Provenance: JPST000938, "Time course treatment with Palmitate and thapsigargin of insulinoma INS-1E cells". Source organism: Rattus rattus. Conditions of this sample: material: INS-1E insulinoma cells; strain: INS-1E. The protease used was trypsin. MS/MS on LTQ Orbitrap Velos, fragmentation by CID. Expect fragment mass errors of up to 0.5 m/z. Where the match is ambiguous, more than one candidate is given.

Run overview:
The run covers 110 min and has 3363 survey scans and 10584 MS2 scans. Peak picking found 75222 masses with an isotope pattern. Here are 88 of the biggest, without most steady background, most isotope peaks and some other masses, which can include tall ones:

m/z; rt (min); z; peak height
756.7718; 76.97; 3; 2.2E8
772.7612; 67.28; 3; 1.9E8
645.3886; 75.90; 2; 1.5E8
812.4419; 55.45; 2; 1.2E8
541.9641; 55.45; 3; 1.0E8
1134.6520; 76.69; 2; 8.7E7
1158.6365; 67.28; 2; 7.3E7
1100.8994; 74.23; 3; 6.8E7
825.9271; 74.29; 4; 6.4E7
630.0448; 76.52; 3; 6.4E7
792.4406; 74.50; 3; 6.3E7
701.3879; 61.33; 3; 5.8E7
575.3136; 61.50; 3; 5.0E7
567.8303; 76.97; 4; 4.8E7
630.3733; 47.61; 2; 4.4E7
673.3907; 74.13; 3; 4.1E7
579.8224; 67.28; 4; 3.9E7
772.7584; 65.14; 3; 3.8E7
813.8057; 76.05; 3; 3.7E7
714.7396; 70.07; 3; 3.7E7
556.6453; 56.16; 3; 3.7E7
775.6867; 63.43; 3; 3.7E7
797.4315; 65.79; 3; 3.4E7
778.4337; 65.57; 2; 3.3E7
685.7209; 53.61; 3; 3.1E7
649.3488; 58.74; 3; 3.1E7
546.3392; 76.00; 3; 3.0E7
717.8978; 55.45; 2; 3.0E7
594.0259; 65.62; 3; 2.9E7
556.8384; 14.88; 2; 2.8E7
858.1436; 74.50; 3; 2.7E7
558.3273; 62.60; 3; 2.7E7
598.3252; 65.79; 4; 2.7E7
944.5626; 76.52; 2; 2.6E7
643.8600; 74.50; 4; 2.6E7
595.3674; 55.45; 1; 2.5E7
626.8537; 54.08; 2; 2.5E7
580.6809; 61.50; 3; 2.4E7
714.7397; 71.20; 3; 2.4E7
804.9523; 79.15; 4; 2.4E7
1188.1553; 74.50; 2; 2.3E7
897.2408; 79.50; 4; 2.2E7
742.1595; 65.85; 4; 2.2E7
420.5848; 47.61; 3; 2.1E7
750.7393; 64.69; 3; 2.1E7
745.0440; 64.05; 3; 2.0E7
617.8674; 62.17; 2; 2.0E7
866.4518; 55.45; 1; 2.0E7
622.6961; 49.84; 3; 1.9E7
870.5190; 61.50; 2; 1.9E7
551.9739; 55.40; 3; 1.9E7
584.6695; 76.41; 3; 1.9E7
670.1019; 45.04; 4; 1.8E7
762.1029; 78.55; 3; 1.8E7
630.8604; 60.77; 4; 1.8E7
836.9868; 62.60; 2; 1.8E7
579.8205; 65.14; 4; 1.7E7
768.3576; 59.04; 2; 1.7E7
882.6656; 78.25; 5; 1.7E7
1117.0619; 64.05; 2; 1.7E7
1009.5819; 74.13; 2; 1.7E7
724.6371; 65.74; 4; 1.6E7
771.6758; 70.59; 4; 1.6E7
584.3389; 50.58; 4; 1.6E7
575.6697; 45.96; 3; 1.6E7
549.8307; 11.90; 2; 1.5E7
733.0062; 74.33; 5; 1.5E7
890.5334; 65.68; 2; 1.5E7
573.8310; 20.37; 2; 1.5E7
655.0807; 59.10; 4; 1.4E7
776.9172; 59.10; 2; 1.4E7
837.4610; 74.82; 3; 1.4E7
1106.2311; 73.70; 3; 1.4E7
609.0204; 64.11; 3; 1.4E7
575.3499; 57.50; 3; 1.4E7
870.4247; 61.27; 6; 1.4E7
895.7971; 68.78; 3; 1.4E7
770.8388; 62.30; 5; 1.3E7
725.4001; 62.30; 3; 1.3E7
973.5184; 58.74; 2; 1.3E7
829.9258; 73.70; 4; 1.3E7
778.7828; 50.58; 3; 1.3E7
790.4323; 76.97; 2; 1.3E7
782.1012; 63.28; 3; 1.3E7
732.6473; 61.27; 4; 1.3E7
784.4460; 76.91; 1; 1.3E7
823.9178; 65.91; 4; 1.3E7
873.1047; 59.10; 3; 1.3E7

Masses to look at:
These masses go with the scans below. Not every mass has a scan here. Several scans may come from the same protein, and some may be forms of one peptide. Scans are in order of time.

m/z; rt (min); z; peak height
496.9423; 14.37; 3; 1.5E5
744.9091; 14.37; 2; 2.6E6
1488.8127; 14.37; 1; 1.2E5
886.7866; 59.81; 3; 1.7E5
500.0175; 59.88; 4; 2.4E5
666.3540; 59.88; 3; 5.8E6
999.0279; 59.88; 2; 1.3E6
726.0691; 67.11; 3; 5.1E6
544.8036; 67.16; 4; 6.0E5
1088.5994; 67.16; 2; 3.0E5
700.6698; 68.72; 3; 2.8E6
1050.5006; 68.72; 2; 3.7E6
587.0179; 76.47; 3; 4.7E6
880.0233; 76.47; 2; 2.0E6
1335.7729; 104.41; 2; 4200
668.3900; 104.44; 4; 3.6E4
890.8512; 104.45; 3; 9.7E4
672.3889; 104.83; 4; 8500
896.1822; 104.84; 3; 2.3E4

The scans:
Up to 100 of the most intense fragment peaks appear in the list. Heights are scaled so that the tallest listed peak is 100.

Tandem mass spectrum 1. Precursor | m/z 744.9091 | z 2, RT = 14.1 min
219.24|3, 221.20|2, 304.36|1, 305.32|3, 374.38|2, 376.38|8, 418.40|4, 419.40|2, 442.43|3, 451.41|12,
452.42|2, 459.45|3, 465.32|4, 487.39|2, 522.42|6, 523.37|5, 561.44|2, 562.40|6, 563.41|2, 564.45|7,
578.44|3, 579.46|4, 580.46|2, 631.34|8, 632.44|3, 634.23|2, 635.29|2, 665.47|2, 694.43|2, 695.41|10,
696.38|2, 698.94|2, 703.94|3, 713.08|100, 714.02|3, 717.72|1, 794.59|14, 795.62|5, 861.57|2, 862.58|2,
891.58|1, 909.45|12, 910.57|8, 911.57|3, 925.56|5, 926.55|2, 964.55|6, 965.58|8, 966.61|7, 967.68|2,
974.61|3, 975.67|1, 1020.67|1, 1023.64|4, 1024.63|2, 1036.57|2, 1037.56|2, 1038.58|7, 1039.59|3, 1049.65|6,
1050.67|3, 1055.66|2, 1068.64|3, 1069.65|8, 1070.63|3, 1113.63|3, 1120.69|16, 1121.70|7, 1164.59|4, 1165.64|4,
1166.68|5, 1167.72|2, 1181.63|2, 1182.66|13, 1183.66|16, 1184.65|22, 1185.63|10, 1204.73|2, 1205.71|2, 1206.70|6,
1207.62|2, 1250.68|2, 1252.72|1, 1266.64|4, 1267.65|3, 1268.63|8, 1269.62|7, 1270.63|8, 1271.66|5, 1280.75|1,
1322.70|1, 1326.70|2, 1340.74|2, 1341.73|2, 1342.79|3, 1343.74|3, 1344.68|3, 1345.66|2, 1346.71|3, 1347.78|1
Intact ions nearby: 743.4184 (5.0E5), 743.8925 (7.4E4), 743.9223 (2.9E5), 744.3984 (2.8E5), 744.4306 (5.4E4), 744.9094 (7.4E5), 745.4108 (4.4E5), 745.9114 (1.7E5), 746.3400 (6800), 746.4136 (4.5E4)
Peak assignments:
451.41,y1
564.45,y2
794.59,y4
909.45,y5
1113.63,y7
376.38,b1
523.37,b2
695.41,b4
925.56,b6
1038.58,b7
562.40,b3-H2O
452.42,y1 iso1
563.41,b3-H2O iso1
696.38,b4 iso1
795.62,y4 iso1
910.57,y5 iso1
926.55,b6 iso1
1039.59,b7 iso1
Sequence: (itraq8)-AM(ox)GDTEIK(itraq8)
Assignment confidence: 90%
Alternative assignments: none close
Protein: Coatomer subunit beta' (Copb2, O35142, Rattus norvegicus)

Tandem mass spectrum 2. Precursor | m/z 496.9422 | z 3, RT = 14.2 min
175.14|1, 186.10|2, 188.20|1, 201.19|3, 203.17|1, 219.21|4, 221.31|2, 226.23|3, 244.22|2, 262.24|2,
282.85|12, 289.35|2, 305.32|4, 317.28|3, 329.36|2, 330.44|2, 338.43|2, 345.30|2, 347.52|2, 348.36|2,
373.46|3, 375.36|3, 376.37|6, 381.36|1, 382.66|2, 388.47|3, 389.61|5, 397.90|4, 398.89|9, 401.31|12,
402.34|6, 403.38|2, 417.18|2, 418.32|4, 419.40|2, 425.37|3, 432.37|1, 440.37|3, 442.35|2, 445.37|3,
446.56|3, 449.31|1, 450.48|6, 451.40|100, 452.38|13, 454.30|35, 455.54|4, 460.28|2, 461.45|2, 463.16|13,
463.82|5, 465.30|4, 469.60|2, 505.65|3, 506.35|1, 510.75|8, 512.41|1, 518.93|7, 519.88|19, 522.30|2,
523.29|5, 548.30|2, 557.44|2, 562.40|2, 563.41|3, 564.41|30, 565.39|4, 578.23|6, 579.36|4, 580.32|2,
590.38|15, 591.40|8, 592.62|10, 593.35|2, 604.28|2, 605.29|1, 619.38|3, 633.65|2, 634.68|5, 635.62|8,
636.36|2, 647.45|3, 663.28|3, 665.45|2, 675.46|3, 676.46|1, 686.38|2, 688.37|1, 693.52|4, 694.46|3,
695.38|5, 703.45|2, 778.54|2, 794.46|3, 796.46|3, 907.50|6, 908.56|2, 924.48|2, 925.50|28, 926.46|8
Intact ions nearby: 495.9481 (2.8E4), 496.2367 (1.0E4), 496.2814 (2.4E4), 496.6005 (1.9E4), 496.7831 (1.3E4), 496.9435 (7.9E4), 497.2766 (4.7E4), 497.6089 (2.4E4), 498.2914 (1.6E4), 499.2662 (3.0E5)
Same neutral mass as scan 1, at another charge and at about the same time. Recurring here: scan 1's b1, b2, b4, b6, y1, y2 and y4.
Peak assignments:
451.40,y1
564.41,y2
282.85,y2++
693.52,y3
794.46,y4
397.90,y4++
376.37,b1
523.29,b2
695.38,b4
796.46,b5
398.89,b5++
925.50,b6
463.16,b6++
519.88,b7++
675.46,y3-H2O
907.50,b6-H2O
454.30,b6-H2O++
510.75,b7-H2O++
452.38,y1 iso1
565.39,y2 iso1
908.56,b6-H2O iso1
926.46,b6 iso1
Sequence: (itraq8)-AM(ox)GDTEIK(itraq8)
Assignment confidence: 99%
Alternative assignments: none close
Protein: Coatomer subunit beta' (Copb2, O35142, Rattus norvegicus)

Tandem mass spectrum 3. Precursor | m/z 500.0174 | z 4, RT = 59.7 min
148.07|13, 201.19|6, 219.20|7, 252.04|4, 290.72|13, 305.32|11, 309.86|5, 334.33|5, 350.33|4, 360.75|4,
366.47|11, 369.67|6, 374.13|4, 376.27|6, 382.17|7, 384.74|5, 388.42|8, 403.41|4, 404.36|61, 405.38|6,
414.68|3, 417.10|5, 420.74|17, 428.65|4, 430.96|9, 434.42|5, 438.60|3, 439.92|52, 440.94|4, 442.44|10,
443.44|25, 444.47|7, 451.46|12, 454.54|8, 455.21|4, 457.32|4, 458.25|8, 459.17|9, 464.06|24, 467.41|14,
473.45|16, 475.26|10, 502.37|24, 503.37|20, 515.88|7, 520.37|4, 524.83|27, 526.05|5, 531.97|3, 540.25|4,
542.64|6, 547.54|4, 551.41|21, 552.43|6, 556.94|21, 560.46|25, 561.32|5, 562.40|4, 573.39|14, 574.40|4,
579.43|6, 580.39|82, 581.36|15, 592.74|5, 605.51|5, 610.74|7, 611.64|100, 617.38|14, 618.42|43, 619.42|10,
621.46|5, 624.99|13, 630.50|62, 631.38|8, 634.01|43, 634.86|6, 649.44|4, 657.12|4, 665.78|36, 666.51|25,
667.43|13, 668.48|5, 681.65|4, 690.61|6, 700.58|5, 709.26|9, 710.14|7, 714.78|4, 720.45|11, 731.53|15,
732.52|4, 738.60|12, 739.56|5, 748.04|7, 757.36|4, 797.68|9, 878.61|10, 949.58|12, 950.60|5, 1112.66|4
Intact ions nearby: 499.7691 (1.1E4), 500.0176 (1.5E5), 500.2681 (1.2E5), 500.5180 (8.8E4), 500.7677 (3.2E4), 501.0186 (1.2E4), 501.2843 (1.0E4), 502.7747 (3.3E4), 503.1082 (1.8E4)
Peak assignments:
148.07,y1
580.39,y2
290.72,y2++
667.43,y3
738.60,y4
443.44,y5++
524.83,y6++
560.46,y7++
634.01,y8++
748.04,y10++
797.68,y11++
404.36,b1
618.42,b3
731.53,b4
878.61,b5
439.92,b5++
949.58,b6
475.26,b6++
1112.66,b7
556.94,b7++
630.50,b8++
665.78,b9++
709.26,b10++
649.44,y3-H2O
720.45,y4-H2O
551.41,y7-H2O++
624.99,y8-H2O++
376.27,a1
405.38,b1 iso1
581.36,y2 iso1
619.42,b3 iso1
668.48,y3 iso1
732.52,b4 iso1
739.56,y4 iso1
950.60,b6 iso1
Sequence: (itraq8)-VVDLM(ox)AYM(ox)ASK(itraq8)E
Assignment confidence: 99%
Alternative assignments: none close
Protein: Glyceraldehyde-3-phosphate dehydrogenase (Gapdh, P04797, Rattus norvegicus)

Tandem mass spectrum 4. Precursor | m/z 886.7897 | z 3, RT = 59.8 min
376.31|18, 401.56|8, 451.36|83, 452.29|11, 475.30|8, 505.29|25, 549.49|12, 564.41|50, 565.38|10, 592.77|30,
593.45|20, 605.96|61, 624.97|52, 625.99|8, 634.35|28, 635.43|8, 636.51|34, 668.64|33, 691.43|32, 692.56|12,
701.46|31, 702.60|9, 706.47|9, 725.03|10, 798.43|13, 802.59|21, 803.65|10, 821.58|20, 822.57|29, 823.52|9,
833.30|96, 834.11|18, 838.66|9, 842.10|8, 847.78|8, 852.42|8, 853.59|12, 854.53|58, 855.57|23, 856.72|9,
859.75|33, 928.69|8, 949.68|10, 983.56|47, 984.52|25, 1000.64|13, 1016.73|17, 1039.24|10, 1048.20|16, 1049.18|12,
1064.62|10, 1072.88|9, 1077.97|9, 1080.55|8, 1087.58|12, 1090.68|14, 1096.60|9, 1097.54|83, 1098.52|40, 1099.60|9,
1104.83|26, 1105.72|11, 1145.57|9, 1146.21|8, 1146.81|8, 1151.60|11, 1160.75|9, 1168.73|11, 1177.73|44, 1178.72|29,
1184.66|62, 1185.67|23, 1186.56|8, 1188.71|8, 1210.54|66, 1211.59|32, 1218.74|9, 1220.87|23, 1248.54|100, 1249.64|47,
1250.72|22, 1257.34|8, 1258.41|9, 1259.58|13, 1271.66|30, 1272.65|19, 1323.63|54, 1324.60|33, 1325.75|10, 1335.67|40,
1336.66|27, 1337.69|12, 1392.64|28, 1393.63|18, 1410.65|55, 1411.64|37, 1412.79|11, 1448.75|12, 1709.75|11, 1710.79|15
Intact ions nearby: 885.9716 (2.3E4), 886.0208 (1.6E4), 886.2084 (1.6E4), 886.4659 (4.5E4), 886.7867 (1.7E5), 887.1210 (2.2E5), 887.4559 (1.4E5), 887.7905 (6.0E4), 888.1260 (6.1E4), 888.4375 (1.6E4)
Peak assignments:
451.36,y1
564.41,y2
701.46,y3
802.59,y4
949.68,y5
475.30,y5++
1064.62,y6
1151.60,y7
1248.54,y8
624.97,y8++
1335.67,y9
668.64,y9++
1448.75,y10
725.03,y10++
838.66,y12++
376.31,b1
505.29,b2
634.35,b3
691.43,b4
854.53,b5
983.56,b6
1097.54,b7
1210.54,b8
605.96,b8++
1323.63,b9
1410.65,b10
1709.75,b13
928.69,b14++
1048.20,b16++
1104.83,b17++
452.29,y1 iso1
565.38,y2 iso1
635.43,b3 iso1
692.56,b4 iso1
702.60,y3 iso1
803.65,y4 iso1
1098.52,b7 iso1
1211.59,b8 iso1
1249.64,y8 iso1
1324.60,b9 iso1
1336.66,y9 iso1
1411.64,b10 iso1
Sequence: (itraq8)-AEEGYENLLSPSDM(ox)THIK(itraq8)
Assignment confidence: 99%
Alternative assignments: none close
Protein: Alpha-2-macroglobulin receptor-associated protein (Lrpap1, Q99068, Rattus norvegicus)

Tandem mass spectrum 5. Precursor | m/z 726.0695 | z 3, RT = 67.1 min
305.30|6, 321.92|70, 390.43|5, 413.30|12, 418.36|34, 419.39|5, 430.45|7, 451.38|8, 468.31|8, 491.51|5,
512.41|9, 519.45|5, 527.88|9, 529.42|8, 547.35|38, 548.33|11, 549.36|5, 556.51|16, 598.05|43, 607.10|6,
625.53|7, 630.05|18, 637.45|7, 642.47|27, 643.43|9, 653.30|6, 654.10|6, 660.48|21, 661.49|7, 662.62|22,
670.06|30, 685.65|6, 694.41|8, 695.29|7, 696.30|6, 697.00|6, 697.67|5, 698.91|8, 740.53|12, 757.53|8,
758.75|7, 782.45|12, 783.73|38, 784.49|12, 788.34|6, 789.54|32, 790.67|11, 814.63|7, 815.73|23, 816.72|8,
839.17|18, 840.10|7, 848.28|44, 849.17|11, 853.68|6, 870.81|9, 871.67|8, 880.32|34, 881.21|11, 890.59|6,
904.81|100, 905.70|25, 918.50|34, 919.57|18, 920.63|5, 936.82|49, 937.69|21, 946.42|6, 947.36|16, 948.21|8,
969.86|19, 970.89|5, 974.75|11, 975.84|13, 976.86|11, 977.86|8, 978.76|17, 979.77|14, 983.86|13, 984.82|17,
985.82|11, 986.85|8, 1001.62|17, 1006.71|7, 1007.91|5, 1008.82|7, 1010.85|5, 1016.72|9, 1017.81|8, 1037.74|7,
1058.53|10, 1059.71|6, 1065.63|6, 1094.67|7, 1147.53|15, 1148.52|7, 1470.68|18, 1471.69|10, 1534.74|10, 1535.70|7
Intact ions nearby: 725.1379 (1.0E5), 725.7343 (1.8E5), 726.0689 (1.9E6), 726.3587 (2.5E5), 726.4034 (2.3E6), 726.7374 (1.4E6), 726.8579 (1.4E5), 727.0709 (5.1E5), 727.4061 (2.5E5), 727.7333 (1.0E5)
Peak assignments:
430.45,y3
529.42,y4
642.47,y5
321.92,y5++
757.53,y6
527.88,y9++
556.51,y10++
630.05,y11++
694.41,y12++
880.32,y15++
418.36,b1
547.35,b2
660.48,b3
789.54,b4
918.50,b5
1065.63,b6
654.10,b9++
1534.74,b11
1001.62,b15++
413.30,y3-NH3
512.41,y4-NH3
625.53,y5-NH3
740.53,y6-NH3
390.43,a1
890.59,a5
815.73,y14++ or b12-H2O++
419.39,b1 iso1
548.33,b2 iso1
643.43,y5 iso1
661.49,b3 iso1
790.67,b4 iso1
919.57,b5 iso1
1535.70,b11 iso1
Sequence: (itraq8)-IELEEM(ox)GPSLDLVVRR
Assignment confidence: 99%
Alternative assignments: none close
Protein: Ribosome production factor 2 homolog (Rpf2, A0A8I5ZMX0, Rattus norvegicus)

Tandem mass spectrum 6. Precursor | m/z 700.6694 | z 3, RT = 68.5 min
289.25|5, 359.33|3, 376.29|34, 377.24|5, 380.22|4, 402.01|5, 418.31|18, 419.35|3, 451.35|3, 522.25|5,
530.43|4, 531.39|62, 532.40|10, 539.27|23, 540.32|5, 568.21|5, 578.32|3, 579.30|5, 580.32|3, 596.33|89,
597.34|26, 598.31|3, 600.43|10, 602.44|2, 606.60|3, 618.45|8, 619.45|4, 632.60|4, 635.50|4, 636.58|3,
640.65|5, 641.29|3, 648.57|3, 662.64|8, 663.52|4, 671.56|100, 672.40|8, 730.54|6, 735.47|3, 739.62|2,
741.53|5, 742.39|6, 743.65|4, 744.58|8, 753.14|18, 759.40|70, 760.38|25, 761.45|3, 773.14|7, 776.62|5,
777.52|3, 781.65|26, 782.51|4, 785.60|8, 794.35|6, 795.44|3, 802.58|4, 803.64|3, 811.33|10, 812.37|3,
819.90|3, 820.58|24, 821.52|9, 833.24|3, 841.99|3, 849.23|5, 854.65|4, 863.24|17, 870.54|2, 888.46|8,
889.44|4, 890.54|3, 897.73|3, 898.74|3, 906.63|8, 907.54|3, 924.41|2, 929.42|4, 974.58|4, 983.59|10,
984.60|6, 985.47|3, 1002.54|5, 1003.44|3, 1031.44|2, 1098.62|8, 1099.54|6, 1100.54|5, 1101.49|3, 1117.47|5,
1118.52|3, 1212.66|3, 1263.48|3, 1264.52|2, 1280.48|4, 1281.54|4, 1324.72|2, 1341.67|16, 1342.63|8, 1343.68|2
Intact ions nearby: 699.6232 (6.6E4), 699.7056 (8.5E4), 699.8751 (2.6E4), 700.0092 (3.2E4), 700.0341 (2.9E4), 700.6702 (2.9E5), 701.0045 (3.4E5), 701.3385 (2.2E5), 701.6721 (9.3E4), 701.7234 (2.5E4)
Peak assignments:
289.25,y2
376.29,y3
539.27,y4
596.33,y5
759.40,y6
888.46,y7
1002.54,y8
1117.47,y9
1280.48,y10
785.60,y12++
841.99,y13++
418.31,b1
531.39,b2
618.45,b3
820.58,b4
983.59,b5
1098.62,b6
1212.66,b7
1341.67,b8
671.56,b8++
753.14,b9++
781.65,b10++
863.24,b11++
906.63,b12++
522.25,y4-NH3
578.32,y5-H2O
579.30,y5-NH3
600.43,b3-H2O
377.24,y3 iso1
419.35,b1 iso1
532.40,b2 iso1
540.32,y4 iso1
597.34,y5 iso1
619.45,b3 iso1
760.38,y6 iso1
821.52,b4 iso1
889.44,y7 iso1
984.60,b5 iso1
1003.44,y8 iso1
1099.54,b6 iso1
1118.52,y9 iso1
1342.63,b8 iso1
Sequence: (itraq8)-LISW(ox)YDNEYGYSNR
Assignment confidence: 90%
Alternative assignments: none close
Protein: Glyceraldehyde-3-phosphate dehydrogenase (Gapdh, P04797, Rattus norvegicus)

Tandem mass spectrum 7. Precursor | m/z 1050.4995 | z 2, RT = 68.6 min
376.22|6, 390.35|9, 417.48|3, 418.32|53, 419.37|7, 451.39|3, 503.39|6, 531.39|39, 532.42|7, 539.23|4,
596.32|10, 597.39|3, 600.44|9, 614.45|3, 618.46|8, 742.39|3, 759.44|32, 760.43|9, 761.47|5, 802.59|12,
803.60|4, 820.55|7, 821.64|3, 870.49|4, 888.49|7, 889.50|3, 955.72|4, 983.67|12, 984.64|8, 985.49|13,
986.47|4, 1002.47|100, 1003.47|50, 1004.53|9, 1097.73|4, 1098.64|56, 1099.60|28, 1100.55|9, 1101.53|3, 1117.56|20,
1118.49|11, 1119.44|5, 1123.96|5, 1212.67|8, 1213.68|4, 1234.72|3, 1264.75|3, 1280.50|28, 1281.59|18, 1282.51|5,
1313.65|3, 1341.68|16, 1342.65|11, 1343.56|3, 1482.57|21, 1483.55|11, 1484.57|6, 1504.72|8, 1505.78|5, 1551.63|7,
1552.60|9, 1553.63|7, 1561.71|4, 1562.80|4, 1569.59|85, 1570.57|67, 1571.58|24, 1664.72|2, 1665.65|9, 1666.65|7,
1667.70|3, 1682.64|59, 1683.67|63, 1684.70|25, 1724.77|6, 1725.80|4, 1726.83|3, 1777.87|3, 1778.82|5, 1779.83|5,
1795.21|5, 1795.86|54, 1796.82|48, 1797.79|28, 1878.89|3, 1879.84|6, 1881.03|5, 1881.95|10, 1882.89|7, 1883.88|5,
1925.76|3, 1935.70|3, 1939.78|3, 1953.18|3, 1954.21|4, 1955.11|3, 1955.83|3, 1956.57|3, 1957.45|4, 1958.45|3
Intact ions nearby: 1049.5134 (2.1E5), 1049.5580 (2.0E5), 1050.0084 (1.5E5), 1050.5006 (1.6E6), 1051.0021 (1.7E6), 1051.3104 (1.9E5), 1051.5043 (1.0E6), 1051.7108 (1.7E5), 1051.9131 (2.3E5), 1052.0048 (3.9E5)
The same neutral mass as scan 6, in a different charge state and at about the same time. Shared peaks include that scan's y3, y4, y5, y6, y7, y8, y9 and y10.
Peak assignments:
376.22,y3
539.23,y4
596.32,y5
759.44,y6
888.49,y7
1002.47,y8
1117.56,y9
1280.50,y10
1482.57,y11
1569.59,y12
1682.64,y13
418.32,b1
531.39,b2
618.46,b3
820.55,b4
983.67,b5
1098.64,b6
1212.67,b7
1341.68,b8
1504.72,b9
1561.71,b10
1724.77,b11
1925.76,b13
985.49,y8-NH3
1551.63,y12-H2O
1552.60,y12-NH3
1664.72,y13-H2O
1665.65,y13-NH3
600.44,b3-H2O
802.59,b4-H2O
390.35,a1
503.39,a2
955.72,a5
1313.65,a8
419.37,b1 iso1
532.42,b2 iso1
597.39,y5 iso1
760.43,y6 iso1
803.60,b4-H2O iso1
821.64,b4 iso1
889.50,y7 iso1
984.64,b5 iso1
986.47,y8-NH3 iso1
1003.47,y8 iso1
1099.60,b6 iso1
1118.49,y9 iso1
1213.68,b7 iso1
1281.59,y10 iso1
1342.65,b8 iso1
1483.55,y11 iso1
1505.78,b9 iso1
1553.63,y12-NH3 iso1
1562.80,b10 iso1
1570.57,y12 iso1
1666.65,y13-NH3 iso1
1683.67,y13 iso1
1725.80,b11 iso1
Sequence: (itraq8)-LISW(ox)YDNEYGYSNR
Assignment confidence: 90%
Alternative assignments: none close
Protein: Glyceraldehyde-3-phosphate dehydrogenase (Gapdh, P04797, Rattus norvegicus)

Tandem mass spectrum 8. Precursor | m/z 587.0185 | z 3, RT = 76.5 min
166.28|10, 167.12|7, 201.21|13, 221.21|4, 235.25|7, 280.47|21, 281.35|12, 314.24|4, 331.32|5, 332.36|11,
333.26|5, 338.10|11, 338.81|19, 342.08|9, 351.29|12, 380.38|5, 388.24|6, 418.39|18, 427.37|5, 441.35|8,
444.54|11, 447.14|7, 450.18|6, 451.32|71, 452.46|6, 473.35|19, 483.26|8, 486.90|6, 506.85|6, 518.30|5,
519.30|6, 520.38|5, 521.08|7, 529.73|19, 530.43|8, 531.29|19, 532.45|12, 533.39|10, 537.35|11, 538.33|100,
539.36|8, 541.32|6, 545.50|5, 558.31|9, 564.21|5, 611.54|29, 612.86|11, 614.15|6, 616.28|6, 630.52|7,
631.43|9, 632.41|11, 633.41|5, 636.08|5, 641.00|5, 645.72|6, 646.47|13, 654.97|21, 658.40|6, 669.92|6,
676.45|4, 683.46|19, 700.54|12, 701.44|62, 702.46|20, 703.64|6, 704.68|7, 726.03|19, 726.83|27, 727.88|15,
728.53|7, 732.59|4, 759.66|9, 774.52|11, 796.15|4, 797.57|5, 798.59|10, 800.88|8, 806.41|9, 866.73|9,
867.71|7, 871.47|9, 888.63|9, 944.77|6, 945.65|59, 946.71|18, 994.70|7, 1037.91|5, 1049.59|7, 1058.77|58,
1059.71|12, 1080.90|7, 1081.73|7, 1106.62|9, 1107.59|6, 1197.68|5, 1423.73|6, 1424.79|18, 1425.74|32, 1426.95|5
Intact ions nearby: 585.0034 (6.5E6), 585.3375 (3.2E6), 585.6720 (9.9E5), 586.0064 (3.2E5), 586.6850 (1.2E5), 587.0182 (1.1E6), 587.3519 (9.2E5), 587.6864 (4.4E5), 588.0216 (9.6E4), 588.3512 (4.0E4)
Peak assignments:
451.32,y1
538.33,y2
701.44,y3
351.29,y3++
871.47,y5
418.39,b1
531.29,b2
646.47,b3
759.66,b4
888.63,b5
945.65,b6
473.35,b6++
1058.77,b7
529.73,b7++
611.54,b8++
654.97,b9++
683.46,y3-H2O
797.57,y4-NH3
452.46,y1 iso1
539.36,y2 iso1
702.46,y3 iso1
946.71,b6 iso1
1059.71,b7 iso1
Sequence: (itraq8)-LLDIEGLYSK(itraq8)
Assignment confidence: 99%
Alternative assignments: none close
Protein: Nucleoporin 205 (Nup205, A0A8I5ZJ67, Rattus norvegicus)

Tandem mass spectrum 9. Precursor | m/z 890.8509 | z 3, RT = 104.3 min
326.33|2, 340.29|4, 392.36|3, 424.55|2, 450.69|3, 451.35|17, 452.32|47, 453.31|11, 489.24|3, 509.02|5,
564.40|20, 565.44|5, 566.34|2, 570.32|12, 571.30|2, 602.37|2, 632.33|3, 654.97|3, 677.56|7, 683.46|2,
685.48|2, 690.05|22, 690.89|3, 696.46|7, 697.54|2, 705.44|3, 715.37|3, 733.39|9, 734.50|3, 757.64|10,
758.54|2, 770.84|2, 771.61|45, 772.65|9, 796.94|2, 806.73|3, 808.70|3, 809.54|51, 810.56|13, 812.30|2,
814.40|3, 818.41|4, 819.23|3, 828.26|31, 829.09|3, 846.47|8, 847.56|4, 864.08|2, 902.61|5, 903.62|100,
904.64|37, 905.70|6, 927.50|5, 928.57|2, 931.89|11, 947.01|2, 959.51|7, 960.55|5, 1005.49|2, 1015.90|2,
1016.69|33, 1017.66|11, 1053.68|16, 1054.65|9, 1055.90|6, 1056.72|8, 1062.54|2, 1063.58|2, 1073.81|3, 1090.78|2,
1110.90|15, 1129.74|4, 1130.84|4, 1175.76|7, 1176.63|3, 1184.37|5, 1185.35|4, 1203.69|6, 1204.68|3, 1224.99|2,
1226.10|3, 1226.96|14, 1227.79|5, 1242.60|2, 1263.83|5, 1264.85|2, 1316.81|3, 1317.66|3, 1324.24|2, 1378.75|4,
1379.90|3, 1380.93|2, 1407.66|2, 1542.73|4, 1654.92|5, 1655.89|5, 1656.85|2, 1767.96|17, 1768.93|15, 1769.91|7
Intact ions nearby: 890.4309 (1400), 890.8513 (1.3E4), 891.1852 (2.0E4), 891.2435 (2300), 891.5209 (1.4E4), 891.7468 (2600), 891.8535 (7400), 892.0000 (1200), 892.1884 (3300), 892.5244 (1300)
Peak assignments:
451.35,y1
564.40,y2
677.56,y3
903.62,y5
1016.69,y6
1129.74,y7
931.89,y13++
452.32,b1
696.46,b3
1053.68,b6
1263.83,b8
1378.75,b9
690.05,b9++
771.61,b10++
1654.92,b11
828.26,b11++
1767.96,b12
1110.90,b16++
809.54,b4 or y11++
453.31,b1 iso1
697.54,b3 iso1
904.64,y5 iso1
1017.66,y6 iso1
1054.65,b6 iso1
1264.85,b8 iso1
1379.90,b9 iso1
1655.89,b11 iso1
1768.93,b12 iso1
Sequence: (itraq8)-FPFIPM(ox)PLDYILPELLK(itraq8)
Assignment confidence: 99%
Alternative assignments: none close
Protein: Branched-chain alpha-ketoacid dehydrogenase kinase (Bckdk, Q00972, Rattus norvegicus)

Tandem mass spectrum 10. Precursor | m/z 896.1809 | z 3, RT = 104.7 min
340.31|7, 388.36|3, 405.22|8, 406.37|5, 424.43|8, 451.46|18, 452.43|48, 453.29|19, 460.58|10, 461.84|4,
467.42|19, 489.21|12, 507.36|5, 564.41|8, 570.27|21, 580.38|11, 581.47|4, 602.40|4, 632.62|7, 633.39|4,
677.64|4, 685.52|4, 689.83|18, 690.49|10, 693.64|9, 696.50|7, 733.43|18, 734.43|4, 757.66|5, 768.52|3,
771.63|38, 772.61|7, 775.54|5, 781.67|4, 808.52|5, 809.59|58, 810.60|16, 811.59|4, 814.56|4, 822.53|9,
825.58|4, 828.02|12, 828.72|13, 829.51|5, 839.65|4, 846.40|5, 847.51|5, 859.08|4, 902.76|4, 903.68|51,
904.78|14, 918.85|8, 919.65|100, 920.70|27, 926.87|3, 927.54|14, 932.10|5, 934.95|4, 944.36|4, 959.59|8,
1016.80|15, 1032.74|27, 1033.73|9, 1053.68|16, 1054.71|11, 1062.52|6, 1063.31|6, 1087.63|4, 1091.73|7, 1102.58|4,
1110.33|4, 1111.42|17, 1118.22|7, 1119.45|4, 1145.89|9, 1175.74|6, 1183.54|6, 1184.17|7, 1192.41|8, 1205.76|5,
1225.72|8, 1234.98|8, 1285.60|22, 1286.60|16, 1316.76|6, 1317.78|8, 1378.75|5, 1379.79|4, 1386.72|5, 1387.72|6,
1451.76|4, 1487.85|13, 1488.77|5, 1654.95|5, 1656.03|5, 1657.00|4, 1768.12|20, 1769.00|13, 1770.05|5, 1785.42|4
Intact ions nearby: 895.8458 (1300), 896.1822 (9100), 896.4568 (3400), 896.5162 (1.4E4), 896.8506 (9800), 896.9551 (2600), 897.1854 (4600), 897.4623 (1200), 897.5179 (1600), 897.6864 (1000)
Peak assignments: no ion series assigned
Sequence: unidentified

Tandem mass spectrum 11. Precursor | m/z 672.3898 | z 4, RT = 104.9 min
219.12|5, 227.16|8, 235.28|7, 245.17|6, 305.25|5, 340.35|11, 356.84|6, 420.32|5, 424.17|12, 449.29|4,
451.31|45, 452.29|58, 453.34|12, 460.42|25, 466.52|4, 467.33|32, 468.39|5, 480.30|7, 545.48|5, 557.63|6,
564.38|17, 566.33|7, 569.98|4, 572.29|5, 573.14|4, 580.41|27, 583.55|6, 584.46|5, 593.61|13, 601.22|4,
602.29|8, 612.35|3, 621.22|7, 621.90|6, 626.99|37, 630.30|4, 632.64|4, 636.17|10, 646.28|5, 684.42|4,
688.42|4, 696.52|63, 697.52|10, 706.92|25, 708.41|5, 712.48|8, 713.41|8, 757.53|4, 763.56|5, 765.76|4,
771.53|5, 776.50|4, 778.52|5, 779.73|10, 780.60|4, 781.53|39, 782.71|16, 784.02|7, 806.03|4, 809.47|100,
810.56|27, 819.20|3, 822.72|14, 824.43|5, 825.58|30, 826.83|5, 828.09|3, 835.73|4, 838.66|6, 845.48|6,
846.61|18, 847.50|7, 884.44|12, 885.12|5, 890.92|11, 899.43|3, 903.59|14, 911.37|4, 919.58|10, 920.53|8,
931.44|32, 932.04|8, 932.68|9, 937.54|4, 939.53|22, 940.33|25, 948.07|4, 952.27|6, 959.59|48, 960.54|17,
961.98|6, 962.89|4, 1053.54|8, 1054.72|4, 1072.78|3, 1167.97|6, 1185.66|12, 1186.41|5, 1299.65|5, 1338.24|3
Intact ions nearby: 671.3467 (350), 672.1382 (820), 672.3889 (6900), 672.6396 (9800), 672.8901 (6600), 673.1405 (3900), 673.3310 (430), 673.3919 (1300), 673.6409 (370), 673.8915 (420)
Peak assignments:
451.31,y1
564.38,y2
919.58,y5
460.42,y5++
712.48,y9++
890.92,y12++
939.53,y13++
452.29,b1
696.52,b3
809.47,b4
1053.54,b6
771.53,b10++
884.44,b12++
781.53,a4
453.34,b1 iso1
697.52,b3 iso1
810.56,b4 iso1
1054.72,b6 iso1
Sequence: (itraq8)-FPFIPM(ox)PLDYILP(ox)ELLK(itraq8)
Assignment confidence: 45%
Alternative assignments: (itraq8)-FPFIPMP(ox)LDYILP(ox)ELLK(itraq8), 10%
The peaks do not settle the modification site.
Protein: Branched-chain alpha-ketoacid dehydrogenase kinase (Bckdk, Q00972, Rattus norvegicus), if the peptide is right

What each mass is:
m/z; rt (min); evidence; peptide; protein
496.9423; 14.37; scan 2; (itraq8)-AM(ox)GDTEIK(itraq8); Copb2
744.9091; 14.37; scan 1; (itraq8)-AM(ox)GDTEIK(itraq8); Copb2
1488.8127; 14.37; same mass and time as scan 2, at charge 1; (itraq8)-AM(ox)GDTEIK(itraq8); Copb2
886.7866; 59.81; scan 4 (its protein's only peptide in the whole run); (itraq8)-AEEGYENLLSPSDM(ox)THIK(itraq8); Lrpap1 (rests on one peptide)
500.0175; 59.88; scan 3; (itraq8)-VVDLM(ox)AYM(ox)ASK(itraq8)E; Gapdh
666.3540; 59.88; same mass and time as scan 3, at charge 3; (itraq8)-VVDLM(ox)AYM(ox)ASK(itraq8)E; Gapdh
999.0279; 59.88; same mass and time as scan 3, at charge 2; (itraq8)-VVDLM(ox)AYM(ox)ASK(itraq8)E; Gapdh
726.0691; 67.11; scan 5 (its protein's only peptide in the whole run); (itraq8)-IELEEM(ox)GPSLDLVVRR; Rpf2 (rests on one peptide)
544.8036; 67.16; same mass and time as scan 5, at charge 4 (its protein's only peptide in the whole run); (itraq8)-IELEEM(ox)GPSLDLVVRR; Rpf2 (rests on one peptide)
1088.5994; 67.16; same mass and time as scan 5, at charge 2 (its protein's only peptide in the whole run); (itraq8)-IELEEM(ox)GPSLDLVVRR; Rpf2 (rests on one peptide)
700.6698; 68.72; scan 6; (itraq8)-LISW(ox)YDNEYGYSNR; Gapdh
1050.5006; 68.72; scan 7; (itraq8)-LISW(ox)YDNEYGYSNR; Gapdh
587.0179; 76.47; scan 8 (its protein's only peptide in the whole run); (itraq8)-LLDIEGLYSK(itraq8); Nup205 (rests on one peptide)
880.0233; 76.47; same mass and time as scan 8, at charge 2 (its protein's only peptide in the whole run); (itraq8)-LLDIEGLYSK(itraq8); Nup205 (rests on one peptide)
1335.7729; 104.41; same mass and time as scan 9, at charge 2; (itraq8)-FPFIPM(ox)PLDYILPELLK(itraq8); Bckdk
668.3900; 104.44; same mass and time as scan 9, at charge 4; (itraq8)-FPFIPM(ox)PLDYILPELLK(itraq8); Bckdk
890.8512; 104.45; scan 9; (itraq8)-FPFIPM(ox)PLDYILPELLK(itraq8); Bckdk
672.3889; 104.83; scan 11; (itraq8)-FPFIPM(ox)PLDYILP(ox)ELLK(itraq8) (only a guess); Bckdk, if the peptide is right
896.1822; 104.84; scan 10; unlabelled; -

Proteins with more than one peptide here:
- Scans 3, 6 and 7: 2 peptides of Glyceraldehyde-3-phosphate dehydrogenase (Gapdh, P04797, Rattus norvegicus). These scans cover residues 308-333 of its 333 residues.